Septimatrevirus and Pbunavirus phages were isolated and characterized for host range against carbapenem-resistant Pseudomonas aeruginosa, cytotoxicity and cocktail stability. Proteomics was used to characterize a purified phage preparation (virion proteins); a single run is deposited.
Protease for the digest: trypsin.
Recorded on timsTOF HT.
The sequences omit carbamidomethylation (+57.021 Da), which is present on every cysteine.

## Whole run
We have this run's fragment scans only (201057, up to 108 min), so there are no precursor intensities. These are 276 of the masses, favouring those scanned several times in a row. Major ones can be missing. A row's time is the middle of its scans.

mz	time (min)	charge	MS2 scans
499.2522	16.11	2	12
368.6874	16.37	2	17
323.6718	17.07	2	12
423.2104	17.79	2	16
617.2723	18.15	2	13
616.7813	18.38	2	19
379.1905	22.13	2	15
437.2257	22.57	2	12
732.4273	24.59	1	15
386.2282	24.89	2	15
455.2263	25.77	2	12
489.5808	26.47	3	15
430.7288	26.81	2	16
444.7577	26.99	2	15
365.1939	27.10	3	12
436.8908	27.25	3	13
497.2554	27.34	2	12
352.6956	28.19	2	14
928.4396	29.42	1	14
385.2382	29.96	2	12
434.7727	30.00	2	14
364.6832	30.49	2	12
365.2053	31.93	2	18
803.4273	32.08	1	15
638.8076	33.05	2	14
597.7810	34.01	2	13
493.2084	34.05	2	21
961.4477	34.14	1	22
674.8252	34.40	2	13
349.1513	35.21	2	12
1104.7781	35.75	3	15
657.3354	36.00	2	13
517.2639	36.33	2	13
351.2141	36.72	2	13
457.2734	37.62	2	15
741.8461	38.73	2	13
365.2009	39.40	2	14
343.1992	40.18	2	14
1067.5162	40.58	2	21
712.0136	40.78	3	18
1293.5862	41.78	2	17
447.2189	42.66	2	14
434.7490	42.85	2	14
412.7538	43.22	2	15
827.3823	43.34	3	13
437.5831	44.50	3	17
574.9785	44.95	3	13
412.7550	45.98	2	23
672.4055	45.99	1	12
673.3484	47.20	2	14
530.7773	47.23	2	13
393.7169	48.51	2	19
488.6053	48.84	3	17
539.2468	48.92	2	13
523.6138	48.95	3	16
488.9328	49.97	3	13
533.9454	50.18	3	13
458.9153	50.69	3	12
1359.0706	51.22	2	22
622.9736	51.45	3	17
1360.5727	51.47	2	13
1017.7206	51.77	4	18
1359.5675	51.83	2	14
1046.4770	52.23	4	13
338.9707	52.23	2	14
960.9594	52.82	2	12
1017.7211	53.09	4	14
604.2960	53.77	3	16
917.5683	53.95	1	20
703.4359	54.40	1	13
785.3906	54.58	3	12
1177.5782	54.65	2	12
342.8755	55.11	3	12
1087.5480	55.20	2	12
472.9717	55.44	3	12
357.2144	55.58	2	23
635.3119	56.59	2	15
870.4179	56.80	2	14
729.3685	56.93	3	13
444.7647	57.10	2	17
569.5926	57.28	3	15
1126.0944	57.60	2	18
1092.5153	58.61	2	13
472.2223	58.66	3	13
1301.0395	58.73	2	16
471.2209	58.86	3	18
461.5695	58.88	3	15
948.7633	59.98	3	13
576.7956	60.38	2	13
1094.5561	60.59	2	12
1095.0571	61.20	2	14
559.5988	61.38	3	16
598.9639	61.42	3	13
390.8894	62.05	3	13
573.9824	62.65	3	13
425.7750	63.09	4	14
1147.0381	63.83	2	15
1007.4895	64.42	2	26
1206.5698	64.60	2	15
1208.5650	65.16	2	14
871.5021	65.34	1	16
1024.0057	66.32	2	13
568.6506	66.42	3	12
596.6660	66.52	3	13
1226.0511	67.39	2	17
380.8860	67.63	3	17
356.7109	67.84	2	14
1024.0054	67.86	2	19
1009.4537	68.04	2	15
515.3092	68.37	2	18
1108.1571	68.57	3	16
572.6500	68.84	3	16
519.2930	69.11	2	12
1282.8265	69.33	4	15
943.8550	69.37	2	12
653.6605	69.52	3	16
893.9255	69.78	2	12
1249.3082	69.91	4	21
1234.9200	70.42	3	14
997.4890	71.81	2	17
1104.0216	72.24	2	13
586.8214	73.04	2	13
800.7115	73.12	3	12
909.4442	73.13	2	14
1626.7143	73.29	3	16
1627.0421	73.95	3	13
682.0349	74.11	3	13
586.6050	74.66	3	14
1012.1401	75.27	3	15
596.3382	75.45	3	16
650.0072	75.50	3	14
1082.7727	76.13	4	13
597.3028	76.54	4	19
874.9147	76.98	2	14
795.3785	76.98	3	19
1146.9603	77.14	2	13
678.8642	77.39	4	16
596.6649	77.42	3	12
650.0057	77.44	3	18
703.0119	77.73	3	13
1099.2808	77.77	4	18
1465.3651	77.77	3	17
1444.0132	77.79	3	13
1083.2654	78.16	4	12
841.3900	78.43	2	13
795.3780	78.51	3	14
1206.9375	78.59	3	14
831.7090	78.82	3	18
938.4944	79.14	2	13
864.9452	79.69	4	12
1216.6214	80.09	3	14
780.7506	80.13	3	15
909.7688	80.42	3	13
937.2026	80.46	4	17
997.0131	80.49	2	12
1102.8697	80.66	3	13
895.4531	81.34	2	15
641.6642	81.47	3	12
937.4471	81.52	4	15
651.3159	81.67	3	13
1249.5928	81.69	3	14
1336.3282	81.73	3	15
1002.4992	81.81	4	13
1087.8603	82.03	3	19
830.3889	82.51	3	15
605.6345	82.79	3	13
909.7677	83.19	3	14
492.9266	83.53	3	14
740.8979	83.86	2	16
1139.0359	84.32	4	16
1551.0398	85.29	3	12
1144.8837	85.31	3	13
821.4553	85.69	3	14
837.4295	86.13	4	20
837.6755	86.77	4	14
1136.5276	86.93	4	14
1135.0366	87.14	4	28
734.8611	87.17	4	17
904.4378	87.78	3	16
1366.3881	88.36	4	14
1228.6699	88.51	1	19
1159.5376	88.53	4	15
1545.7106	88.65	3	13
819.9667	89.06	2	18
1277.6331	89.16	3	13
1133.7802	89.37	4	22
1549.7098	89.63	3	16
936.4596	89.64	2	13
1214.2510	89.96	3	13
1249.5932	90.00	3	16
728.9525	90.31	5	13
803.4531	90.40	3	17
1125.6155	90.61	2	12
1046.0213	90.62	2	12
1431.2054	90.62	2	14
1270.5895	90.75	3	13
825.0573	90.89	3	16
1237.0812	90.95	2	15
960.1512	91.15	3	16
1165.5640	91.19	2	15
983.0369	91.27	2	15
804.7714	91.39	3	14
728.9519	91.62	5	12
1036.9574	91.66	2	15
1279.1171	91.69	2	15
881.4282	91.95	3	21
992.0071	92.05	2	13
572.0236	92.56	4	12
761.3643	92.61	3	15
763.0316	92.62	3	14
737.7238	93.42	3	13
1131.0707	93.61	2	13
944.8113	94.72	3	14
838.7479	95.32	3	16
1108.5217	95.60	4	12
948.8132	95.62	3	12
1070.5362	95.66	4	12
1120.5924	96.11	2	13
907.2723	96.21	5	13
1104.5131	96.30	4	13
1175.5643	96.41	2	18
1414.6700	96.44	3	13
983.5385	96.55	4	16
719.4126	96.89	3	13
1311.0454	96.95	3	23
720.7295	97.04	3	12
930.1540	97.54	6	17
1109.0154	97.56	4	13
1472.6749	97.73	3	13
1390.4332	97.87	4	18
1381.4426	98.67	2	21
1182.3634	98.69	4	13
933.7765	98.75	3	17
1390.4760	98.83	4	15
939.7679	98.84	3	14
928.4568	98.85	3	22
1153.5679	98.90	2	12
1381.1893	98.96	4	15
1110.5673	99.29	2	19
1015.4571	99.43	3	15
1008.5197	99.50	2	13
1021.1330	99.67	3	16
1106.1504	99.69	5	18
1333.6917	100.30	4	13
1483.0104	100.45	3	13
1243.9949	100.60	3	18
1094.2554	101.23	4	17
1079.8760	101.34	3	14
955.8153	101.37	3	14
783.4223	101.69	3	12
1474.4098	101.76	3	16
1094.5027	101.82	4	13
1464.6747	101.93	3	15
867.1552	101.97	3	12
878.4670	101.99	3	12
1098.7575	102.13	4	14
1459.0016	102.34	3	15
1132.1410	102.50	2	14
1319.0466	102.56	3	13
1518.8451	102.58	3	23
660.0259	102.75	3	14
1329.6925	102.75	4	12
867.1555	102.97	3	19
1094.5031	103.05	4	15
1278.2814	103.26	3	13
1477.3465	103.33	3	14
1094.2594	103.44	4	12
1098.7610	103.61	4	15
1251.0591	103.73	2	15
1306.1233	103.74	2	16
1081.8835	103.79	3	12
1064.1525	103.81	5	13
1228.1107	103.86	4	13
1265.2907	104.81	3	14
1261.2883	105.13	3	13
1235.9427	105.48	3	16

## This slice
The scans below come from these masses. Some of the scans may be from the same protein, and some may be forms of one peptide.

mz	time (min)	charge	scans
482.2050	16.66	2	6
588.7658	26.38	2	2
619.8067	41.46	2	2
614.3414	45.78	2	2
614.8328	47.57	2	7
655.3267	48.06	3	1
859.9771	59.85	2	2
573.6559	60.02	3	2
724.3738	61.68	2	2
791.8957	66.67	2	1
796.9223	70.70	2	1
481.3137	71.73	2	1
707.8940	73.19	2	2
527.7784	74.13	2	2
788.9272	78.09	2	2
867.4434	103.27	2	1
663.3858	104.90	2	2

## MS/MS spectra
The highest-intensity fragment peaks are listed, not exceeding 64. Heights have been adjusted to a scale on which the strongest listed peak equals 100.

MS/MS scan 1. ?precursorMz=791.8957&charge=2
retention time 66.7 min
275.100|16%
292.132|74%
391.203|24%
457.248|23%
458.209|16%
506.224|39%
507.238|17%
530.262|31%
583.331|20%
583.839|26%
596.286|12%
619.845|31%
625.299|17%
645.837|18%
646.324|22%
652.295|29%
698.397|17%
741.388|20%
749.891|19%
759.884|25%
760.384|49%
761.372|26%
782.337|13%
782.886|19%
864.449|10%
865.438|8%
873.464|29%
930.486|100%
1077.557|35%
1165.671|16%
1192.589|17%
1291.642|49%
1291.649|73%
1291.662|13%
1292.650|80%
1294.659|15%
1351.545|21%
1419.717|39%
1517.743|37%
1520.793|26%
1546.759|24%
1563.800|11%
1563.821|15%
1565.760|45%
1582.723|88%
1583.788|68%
Matched peaks: nothing assigned
Possible peptides: unassigned

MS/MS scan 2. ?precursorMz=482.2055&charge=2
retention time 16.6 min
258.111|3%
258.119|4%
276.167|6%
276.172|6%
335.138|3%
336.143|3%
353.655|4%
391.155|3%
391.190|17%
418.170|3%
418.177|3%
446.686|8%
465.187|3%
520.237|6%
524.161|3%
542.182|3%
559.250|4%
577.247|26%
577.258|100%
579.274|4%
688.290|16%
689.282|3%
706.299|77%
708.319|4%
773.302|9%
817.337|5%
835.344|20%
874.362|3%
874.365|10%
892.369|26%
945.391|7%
Matched peaks: y2 276.167 | y3 391.190 | y4 520.237 | y5 577.258 | y6 706.299 | y6++ 353.655 | y7 835.344 | y7++ 418.177 | y8 892.369 | y8++ 446.686 | b3 258.111 | y5-H2O 559.250 | y6-H2O 688.290 | y6-NH3 689.282 | y7-H2O 817.337 | y8-H2O 874.362
Possible peptides:
- AGEEGEDTR (prob. 99%)

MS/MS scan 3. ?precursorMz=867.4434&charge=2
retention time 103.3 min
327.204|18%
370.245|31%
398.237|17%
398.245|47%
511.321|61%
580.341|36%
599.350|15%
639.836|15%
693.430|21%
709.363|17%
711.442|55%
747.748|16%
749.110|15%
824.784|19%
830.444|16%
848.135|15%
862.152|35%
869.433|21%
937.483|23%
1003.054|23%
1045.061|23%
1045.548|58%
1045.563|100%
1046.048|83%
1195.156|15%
Matched peaks: nothing assigned
Possible peptides: unknown

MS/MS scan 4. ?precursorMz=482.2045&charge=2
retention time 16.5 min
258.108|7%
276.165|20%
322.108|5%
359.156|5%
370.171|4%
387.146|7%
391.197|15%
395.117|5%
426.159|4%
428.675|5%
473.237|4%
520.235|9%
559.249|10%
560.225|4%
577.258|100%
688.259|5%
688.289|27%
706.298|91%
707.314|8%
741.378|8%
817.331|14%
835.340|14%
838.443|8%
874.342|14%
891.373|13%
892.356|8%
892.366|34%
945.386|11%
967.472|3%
Same precursor as scan 2 and at about the same time. The peaks in common include that scan's b3, y2, y3, y4, y5, y6, y7 and y8.
Matched peaks: y2 276.165 | y3 391.197 | y4 520.235 | y5 577.258 | y6 706.298 | y7 835.340 | y8 892.366 | b3 258.108 | b4 387.146 | y5-H2O 559.249 | y5-NH3 560.225 | y6-H2O 688.289 | y7-H2O 817.331 | y8-H2O 874.342 | b5-H2O 426.159 | a4 359.156
Possible peptides:
- AGEEGEDTR (prob. 99%)

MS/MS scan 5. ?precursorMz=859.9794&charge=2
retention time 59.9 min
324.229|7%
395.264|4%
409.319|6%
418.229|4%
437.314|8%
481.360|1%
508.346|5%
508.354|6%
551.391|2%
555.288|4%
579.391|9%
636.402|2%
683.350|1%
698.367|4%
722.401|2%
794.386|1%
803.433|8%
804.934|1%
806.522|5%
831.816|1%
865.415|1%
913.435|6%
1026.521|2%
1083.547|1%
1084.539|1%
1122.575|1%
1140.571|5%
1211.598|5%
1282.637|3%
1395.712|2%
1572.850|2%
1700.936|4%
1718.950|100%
Matched peaks: y4 418.229 | y5 555.288 | y7 683.350 | y9 913.435 | y10 1026.521 | y11 1083.547 | y12 1140.571 | y13 1211.598 | y14 1282.637 | y15 1395.712 | y15++ 698.367 | y17++ 803.433 | b3 324.229 | b4 437.314 | b5 508.346 | b6 579.391 | b7 636.402 | b9 806.522 | b16++ 722.401 | b17 1572.850 | y8-H2O 794.386 | y12-H2O 1122.575 | a4 409.319 | a6 551.391 | p 1718.950 | int. PIIA 395.264
Possible peptides:
- LPIIAAGGITEGAHAAEK (prob. 99%)

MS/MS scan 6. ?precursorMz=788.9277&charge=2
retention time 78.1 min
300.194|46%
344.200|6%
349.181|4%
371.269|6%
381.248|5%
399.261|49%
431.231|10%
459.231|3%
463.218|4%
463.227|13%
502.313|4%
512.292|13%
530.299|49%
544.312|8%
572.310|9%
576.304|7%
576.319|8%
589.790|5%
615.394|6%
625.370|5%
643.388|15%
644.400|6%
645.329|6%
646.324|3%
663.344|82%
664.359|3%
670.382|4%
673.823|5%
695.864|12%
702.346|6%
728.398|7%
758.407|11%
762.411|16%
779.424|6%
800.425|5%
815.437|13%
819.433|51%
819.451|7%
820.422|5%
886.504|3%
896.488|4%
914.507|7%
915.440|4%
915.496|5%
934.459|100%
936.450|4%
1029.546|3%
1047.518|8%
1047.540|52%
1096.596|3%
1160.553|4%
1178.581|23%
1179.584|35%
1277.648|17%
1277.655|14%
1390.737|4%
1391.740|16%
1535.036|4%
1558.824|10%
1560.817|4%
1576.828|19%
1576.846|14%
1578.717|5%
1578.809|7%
Matched peaks: y3 349.181 | y4 463.227 | y5 576.304 | y6 663.344 | y7 762.411 | y8 819.433 | y9 934.459 | y10 1047.540 | y11 1178.581 | y11++ 589.790 | y12 1277.655 | y13 1390.737 | y13++ 695.864 | b3 300.194 | b4 399.261 | b5 530.299 | b6 643.388 | b7 758.407 | b8 815.437 | b9 914.507 | y6-H2O 645.329 | y6-NH3 646.324 | y10-H2O 1029.546 | y11-H2O 1160.553 | b4-H2O 381.248 | b5-H2O 512.292 | b6-H2O 625.370 | b9-H2O 896.488 | b11-H2O 1096.596 | a4 371.269 | a6 615.394 | a9 886.504 | p 1576.846 | int. LVM 344.200 | int. VMID 459.231
Possible peptides:
- SVLVMIDGVSLNSSR (prob. 99%)

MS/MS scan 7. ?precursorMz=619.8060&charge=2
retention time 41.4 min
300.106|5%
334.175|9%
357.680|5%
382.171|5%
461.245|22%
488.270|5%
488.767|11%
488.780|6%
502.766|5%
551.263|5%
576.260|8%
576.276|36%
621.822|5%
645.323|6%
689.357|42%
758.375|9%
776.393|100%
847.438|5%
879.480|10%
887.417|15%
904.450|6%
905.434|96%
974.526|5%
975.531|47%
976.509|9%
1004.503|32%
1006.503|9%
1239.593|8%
Matched peaks: y4 461.245 | y5 576.276 | y6 689.357 | y7 776.393 | y8 905.434 | y9 1004.503 | b3 334.175 | y7-H2O 758.375 | y8-H2O 887.417 | b6-H2O 645.323
Possible peptides:
- AYVESLDASQR (prob. 99%)

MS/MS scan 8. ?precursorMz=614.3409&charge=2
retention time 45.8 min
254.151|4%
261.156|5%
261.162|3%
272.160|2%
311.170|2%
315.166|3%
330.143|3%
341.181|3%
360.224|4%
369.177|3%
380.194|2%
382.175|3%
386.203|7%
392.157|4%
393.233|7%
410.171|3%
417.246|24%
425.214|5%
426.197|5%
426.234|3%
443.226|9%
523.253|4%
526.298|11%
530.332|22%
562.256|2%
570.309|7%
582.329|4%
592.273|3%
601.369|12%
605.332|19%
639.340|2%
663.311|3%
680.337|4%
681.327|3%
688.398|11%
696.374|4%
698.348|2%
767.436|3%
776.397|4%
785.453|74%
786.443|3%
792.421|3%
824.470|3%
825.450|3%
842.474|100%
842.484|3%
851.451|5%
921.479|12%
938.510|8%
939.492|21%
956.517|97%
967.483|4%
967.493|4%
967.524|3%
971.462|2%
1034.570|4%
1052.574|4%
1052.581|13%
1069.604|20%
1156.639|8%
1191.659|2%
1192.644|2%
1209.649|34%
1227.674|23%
Matched peaks: y2 261.156 | y3 360.224 | y4 417.246 | y5 530.332 | y6 601.369 | y7 688.398 | y8 785.453 | y8++ 393.233 | y9 842.474 | y10 956.517 | y11 1069.604 | y12 1156.639 | b3 272.160 | b4 386.203 | b5 443.226 | b8 698.348 | b11 967.524 | y8-H2O 767.436 | y9-H2O 824.470 | y9-NH3 825.450 | y10-H2O 938.510 | y10-NH3 939.492 | y11-NH3 1052.574 | y11-H2O++ 526.298 | y12-NH3++ 570.309 | b3-H2O 254.151 | b4-NH3 369.177 | b5-H2O 425.214 | b5-NH3 426.197 | b6-NH3 523.253 | b8-H2O 680.337 | b8-NH3 681.327 | p-H2O++ 605.332 | p 1227.674 | int. SIN 315.166 | int. PSALG 426.234
Possible peptides:
- ASINGPSALGVNK (prob. 99%)

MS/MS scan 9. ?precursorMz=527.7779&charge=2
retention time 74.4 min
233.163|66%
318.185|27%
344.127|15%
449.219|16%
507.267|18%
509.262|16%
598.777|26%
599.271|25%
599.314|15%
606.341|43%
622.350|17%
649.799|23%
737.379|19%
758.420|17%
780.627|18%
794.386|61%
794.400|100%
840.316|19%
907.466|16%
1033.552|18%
Matched peaks: y5 507.267 | y6 606.341 | y7 737.379 | y8 794.400 | y9 907.466 | b3 318.185 | b4 449.219 | a2 233.163
Possible peptides:
- FLGMVFGGAR (prob. 99%)

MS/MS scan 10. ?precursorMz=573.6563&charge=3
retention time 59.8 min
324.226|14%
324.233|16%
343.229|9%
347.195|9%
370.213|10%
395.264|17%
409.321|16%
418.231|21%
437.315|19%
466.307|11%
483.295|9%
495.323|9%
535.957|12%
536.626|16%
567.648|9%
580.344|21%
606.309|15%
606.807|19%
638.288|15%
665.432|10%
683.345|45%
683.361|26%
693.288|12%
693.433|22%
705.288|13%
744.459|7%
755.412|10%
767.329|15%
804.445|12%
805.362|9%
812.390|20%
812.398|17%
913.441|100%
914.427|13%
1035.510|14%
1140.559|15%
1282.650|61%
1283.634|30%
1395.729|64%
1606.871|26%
Same neutral mass as scan 5, in a different charge state and at about the same time. Recurring here: that scan's b3, b4, y4, y7, y9, y12, y14 and y15.
Matched peaks: y3 347.195 | y4 418.231 | y7 683.345 | y8 812.390 | y9 913.441 | y12 1140.559 | y13++ 606.309 | y14 1282.650 | y15 1395.729 | y17+++ 535.957 | b3 324.226 | b4 437.315 | b8 693.433 | a4 409.321 | a8 665.432 | p-H2O+++ 567.648 | int. PIIA 395.264 | int. PIIAA 466.307 | y13++ iso1 606.807
Possible peptides:
- LPIIAAGGITEGAHAAEK (prob. 99%)

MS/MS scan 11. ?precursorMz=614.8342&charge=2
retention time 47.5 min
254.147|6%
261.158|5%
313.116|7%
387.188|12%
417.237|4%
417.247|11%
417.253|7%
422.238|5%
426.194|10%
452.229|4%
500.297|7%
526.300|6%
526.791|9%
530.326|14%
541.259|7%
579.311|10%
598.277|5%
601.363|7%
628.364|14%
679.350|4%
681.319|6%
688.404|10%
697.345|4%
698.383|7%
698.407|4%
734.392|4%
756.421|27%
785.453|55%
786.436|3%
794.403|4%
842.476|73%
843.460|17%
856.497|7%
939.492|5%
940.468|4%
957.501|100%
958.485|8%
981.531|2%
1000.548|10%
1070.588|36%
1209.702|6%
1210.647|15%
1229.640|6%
Against scan 8, the neutral mass is about 0.99 Da heavier. The peaks in common include that scan's y2, y4, y5, y6, y7, y8 and y9. Shifted by that mass: that scan's b4 to 387.188, y10 to 957.501, y11 to 1070.588.
Matched peaks: y2 261.158 | y4 417.247 | y5 530.326 | y6 601.363 | y7 688.404 | y8 785.453 | y9 842.476 | y10 957.501 | y11 1070.588 | y12++ 579.311 | b4 387.188 | b6 541.259 | y10-H2O 939.492 | y10-NH3 940.468 | y11-H2O++ 526.791 | b3-H2O 254.147 | b5-H2O 426.194 | b8-H2O 681.319 | b9-H2O 794.403
Possible peptides:
- ASIN[+0.9840]GPSALGVNK (prob. 99%)

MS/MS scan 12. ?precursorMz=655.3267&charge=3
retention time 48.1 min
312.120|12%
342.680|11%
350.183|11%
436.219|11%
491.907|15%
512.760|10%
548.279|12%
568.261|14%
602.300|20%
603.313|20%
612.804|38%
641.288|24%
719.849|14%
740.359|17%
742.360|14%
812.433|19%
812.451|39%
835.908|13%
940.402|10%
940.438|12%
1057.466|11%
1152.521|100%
Matched peaks: y5 641.288 | y6 740.359 | y8 940.438 | y10 1152.521 | b6 602.300 | b7++ 350.183 | b8 812.433 | b10++ 512.760 | b11++ 548.279 | b12++ 612.804 | b14++ 719.849
Possible peptides:
- PAPHQAPLPDAEVDSTYR (prob. 90%)

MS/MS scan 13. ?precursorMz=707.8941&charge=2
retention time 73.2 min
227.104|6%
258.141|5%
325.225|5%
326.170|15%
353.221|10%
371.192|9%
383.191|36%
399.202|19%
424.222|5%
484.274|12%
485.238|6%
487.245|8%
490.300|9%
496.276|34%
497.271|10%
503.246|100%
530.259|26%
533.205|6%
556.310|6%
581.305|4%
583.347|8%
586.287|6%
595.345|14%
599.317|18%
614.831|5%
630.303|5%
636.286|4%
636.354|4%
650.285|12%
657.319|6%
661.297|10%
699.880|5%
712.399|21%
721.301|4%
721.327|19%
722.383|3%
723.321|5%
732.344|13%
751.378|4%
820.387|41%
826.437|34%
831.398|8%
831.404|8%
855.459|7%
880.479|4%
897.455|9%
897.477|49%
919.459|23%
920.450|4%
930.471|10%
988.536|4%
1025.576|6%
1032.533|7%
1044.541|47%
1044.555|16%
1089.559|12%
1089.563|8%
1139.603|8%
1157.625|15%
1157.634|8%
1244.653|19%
Matched peaks: y3 399.202 | y5 599.317 | y6 712.399 | y7 826.437 | y8 897.477 | y9 1044.541 | y10 1157.634 | y11 1244.653 | b3 258.141 | y5-H2O 581.305 | y10-H2O 1139.603 | b4-H2O 353.221
Possible peptides:
- GLSLFANLTVHDK (prob. 99%)

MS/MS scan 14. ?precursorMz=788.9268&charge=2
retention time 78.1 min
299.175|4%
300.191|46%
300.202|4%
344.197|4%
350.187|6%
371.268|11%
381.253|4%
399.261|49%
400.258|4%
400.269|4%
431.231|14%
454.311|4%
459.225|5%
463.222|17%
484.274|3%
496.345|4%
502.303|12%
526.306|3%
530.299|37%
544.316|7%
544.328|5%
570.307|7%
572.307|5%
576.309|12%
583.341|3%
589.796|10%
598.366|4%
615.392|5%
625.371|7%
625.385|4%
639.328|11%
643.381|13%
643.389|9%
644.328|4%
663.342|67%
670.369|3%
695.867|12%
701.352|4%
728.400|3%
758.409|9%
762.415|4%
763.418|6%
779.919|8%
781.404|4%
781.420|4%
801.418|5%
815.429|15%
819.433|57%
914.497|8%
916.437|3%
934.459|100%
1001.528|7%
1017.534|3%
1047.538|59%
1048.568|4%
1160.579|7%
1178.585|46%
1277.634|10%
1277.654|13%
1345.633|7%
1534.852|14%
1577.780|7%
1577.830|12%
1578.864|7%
Same precursor as scan 6 and at about the same time. The peaks in common include scan 6's y7, y8, y9, y10, y11, y11++, y12 and y13++.
Matched peaks: y4 463.222 | y5 576.309 | y6 663.342 | y7 762.415 | y8 819.433 | y9 934.459 | y10 1047.538 | y11 1178.585 | y11++ 589.796 | y12 1277.654 | y12++ 639.328 | y13++ 695.867 | b3 300.191 | b4 399.261 | b5 530.299 | b6 643.381 | b7 758.409 | b8 815.429 | b9 914.497 | b10 1001.528 | y8-H2O 801.418 | y9-H2O 916.437 | y9-NH3++ 459.225 | y11-H2O 1160.579 | b4-H2O 381.253 | b6-H2O 625.371 | a4 371.268 | a5 502.303 | a6 615.392 | p-H2O++ 779.919 | int. LVM 344.197
Possible peptides:
- SVLVMIDGVSLNSSR (prob. 99%)

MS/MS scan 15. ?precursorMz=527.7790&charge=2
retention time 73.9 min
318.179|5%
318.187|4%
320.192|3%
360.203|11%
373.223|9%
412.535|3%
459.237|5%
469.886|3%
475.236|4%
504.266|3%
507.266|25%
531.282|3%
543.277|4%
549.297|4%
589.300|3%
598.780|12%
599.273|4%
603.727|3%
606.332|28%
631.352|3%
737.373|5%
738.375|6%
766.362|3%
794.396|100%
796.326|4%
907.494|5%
Same precursor as scan 9 and at about the same time. The peaks in common include scan 9's b3, y5, y6, y7 and y8.
Matched peaks: y4 360.203 | y5 507.266 | y6 606.332 | y7 737.373 | y8 794.396 | y9 907.494 | b3 318.179 | y6-NH3 589.300
Possible peptides:
- FLGMVFGGAR (prob. 99%)

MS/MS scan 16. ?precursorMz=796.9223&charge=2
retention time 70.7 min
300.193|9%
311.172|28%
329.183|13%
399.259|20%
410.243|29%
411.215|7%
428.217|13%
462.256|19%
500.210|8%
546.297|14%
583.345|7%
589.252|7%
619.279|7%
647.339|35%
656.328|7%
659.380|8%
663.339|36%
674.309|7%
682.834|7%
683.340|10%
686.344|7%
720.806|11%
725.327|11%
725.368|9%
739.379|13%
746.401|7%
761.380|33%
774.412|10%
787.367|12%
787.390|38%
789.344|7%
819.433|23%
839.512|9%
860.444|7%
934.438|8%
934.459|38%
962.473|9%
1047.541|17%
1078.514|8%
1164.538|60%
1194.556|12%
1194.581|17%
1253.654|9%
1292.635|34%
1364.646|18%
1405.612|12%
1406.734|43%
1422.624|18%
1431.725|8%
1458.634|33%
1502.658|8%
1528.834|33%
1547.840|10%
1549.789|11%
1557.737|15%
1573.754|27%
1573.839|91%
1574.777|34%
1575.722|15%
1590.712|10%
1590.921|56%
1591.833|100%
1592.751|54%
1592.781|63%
Compared with scan 6, this peptide measures about 15.99 Da heavier. Shared peaks include that scan's b3, b4, y6, y8, y9 and y10. Moved by the same mass: scan 6's b5 to 546.297, b6 to 659.380, b7 to 774.412, y11 to 1194.581, y13 to 1406.734.
Matched peaks: y6 663.339 | y8 819.433 | y9 934.459 | y10 1047.541 | y11 1194.581 | y12++ 647.339 | y13 1406.734 | b3 300.193 | b4 399.259 | b5 546.297 | b6 659.380 | b7 774.412
Possible peptides:
- SVLVM[+15.9949]IDGVSLNSSR (prob. 99%)

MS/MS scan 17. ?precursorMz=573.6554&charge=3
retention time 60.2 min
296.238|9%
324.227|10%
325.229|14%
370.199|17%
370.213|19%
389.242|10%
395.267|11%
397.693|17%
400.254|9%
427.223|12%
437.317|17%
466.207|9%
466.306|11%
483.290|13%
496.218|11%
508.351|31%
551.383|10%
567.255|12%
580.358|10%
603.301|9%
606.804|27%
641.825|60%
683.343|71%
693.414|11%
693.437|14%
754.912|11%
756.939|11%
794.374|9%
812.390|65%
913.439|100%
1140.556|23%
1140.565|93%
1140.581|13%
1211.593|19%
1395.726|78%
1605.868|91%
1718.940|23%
Same neutral mass as scan 5, in a different charge state and at about the same time. Recurring here: scan 5's b3, b4, b5, y7, y9, y12, y13 and y15.
Matched peaks: y7 683.343 | y8 812.390 | y9 913.439 | y12 1140.565 | y13 1211.593 | y14++ 641.825 | y15 1395.726 | y16++ 754.912 | y17 1605.868 | b3 324.227 | b4 437.317 | b5 508.351 | b8 693.437 | y8-H2O 794.374 | y8-H2O++ 397.693 | a3 296.238 | p 1718.940 | int. PIIA 395.267 | int. PIIAA 466.306
Possible peptides:
- LPIIAAGGITEGAHAAEK (prob. 99%)

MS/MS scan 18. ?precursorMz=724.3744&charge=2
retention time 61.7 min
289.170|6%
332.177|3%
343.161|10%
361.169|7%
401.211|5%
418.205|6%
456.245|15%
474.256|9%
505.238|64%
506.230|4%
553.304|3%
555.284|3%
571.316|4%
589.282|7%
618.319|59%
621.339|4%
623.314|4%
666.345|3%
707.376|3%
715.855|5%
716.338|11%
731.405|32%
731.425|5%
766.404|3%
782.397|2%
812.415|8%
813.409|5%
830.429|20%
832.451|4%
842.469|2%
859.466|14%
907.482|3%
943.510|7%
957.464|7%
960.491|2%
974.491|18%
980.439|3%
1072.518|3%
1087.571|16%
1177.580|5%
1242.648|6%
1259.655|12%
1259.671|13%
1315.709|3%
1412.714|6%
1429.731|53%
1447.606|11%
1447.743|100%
Matched peaks: y3 418.205 | y4 505.238 | y5 618.319 | y6 731.405 | y7 859.466 | y8 974.491 | y9 1087.571 | y11 1259.655 | b4 361.169 | b5 474.256 | b6 589.282 | b8 830.429 | b9 943.510 | y8-NH3 957.464 | y11-NH3 1242.648 | b4-H2O 343.161 | b5-H2O 456.245 | b8-H2O 812.415 | b8-NH3 813.409 | p-NH3++ 715.855 | p 1447.743
Possible peptides:
- TSATLDQLISENR (prob. 99%)

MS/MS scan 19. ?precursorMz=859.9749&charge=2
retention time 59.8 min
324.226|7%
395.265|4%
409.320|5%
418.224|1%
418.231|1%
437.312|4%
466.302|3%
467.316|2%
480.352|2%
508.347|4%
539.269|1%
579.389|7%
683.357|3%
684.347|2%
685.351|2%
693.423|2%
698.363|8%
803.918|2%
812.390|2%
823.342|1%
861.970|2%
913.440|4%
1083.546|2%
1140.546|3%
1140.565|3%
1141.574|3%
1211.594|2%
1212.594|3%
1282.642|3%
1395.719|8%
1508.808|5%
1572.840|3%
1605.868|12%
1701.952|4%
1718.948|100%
The same precursor as scan 5 and at about the same time. Recurring here: scan 5's y7, y9, y11, y12, y13, y14, y15 and y15++.
Matched peaks: y4 418.231 | y7 683.357 | y8 812.390 | y9 913.440 | y11 1083.546 | y12 1140.565 | y13 1211.594 | y14 1282.642 | y15 1395.719 | y15++ 698.363 | y16 1508.808 | y17 1605.868 | b3 324.226 | b4 437.312 | b5 508.347 | b6 579.389 | b8 693.423 | b17 1572.840 | a4 409.320 | a5 480.352 | p 1718.948 | int. PIIA 395.265 | int. PIIAA 466.302 | y12 iso1 1141.574 | y13 iso1 1212.594
Possible peptides:
- LPIIAAGGITEGAHAAEK (prob. 99%)

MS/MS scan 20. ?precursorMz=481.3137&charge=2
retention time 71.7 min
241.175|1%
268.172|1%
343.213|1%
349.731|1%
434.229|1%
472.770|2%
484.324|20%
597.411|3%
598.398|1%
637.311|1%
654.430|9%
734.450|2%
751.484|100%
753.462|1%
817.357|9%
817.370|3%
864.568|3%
Matched peaks: y4 484.324 | y5 597.411 | y6 654.430 | y7 751.484 | y8 864.568 | y7-NH3 734.450
Possible peptides:
- PLPGLPVIR (prob. 99%)

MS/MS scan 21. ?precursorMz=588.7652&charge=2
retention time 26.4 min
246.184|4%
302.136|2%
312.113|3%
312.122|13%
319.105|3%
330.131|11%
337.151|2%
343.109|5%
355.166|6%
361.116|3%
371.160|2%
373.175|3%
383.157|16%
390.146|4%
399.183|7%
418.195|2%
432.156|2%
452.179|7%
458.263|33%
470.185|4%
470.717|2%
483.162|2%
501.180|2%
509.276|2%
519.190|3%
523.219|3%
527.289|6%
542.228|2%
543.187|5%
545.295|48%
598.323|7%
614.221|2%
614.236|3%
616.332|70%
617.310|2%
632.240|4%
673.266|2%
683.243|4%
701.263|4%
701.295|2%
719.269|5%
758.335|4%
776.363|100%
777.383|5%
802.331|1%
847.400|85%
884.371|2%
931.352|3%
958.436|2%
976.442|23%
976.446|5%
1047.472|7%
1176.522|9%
Matched peaks: y2 246.184 | y4 458.263 | y5 545.295 | y6 616.332 | y7 776.363 | y8 847.400 | y9 976.442 | y10 1047.472 | b3 330.131 | b6 632.240 | b7 719.269 | b9 931.352 | y5-H2O 527.289 | y6-H2O 598.323 | y9-H2O 958.436 | b3-H2O 312.122 | b4-H2O 383.157 | b5-H2O 543.187 | b6-H2O 614.221 | b7-H2O 701.263 | a3 302.136 | p 1176.522 | int. EAC-H2O 343.109 | int. EAC 361.116 | int. ASPD 371.160 | int. ACAS 390.146 | int. AEAC 432.156
Possible peptides:
- EAEACASPDVK (prob. 99%)

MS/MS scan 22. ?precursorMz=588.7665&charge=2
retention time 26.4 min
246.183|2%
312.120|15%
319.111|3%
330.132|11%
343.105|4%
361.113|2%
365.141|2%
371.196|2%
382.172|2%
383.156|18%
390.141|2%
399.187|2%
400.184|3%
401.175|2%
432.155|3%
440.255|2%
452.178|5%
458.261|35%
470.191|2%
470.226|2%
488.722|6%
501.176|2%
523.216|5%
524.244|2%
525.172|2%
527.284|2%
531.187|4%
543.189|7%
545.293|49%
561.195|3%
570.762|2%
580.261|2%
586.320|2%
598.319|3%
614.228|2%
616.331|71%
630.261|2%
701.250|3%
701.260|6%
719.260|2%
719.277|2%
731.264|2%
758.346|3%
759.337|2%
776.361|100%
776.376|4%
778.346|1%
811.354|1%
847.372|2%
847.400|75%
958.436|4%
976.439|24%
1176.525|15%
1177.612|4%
The same precursor as scan 21 and at about the same time. Recurring here: scan 21's b7, y2, y4, y5, y6, y7, y8 and y9.
Matched peaks: y2 246.183 | y4 458.261 | y5 545.293 | y6 616.331 | y7 776.361 | y8 847.400 | y9 976.439 | y9++ 488.722 | y10++ 524.244 | b3 330.132 | b4 401.175 | b5 561.195 | b7 719.260 | y4-H2O 440.255 | y5-H2O 527.284 | y6-H2O 598.319 | y7-H2O 758.346 | y7-NH3 759.337 | y9-H2O 958.436 | b3-H2O 312.120 | b4-H2O 383.156 | b5-H2O 543.189 | b6-H2O 614.228 | b7-H2O 701.260 | p-NH3++ 580.261 | p 1176.525 | int. SPDV 399.187 | int. AEAC 432.155
Possible peptides:
- EAEACASPDVK (prob. 99%)

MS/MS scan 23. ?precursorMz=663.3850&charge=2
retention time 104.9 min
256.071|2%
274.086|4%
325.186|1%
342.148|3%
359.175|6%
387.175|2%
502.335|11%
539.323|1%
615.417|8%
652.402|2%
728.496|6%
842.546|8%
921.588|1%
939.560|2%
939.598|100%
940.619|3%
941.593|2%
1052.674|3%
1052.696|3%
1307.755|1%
Matched peaks: y4 502.335 | y5 615.417 | y6 728.496 | y7 842.546 | y8 939.598 | y9 1052.674 | b2 274.086 | b3 387.175 | y8-H2O 921.588 | b2-H2O 256.071 | a3 359.175 | int. NIP 325.186 | int. PNLLTL 652.402
Possible peptides:
- [+27.9949]-MNIPNLLTLLR (prob. 85%)

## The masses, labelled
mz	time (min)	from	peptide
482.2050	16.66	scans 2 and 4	AGEEGEDTR
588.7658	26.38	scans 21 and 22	EAEACASPDVK
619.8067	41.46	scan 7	AYVESLDASQR
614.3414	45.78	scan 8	ASINGPSALGVNK
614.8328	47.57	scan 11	ASIN[+0.9840]GPSALGVNK
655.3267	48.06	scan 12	PAPHQAPLPDAEVDSTYR
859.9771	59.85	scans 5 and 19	LPIIAAGGITEGAHAAEK
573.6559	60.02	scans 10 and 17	LPIIAAGGITEGAHAAEK
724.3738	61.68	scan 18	TSATLDQLISENR
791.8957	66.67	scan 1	unknown
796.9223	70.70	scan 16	SVLVM[+15.9949]IDGVSLNSSR
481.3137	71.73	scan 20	PLPGLPVIR
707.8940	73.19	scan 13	GLSLFANLTVHDK
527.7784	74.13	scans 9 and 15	FLGMVFGGAR
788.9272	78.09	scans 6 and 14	SVLVMIDGVSLNSSR
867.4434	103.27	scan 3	unknown
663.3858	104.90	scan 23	[+27.9949]-MNIPNLLTLLR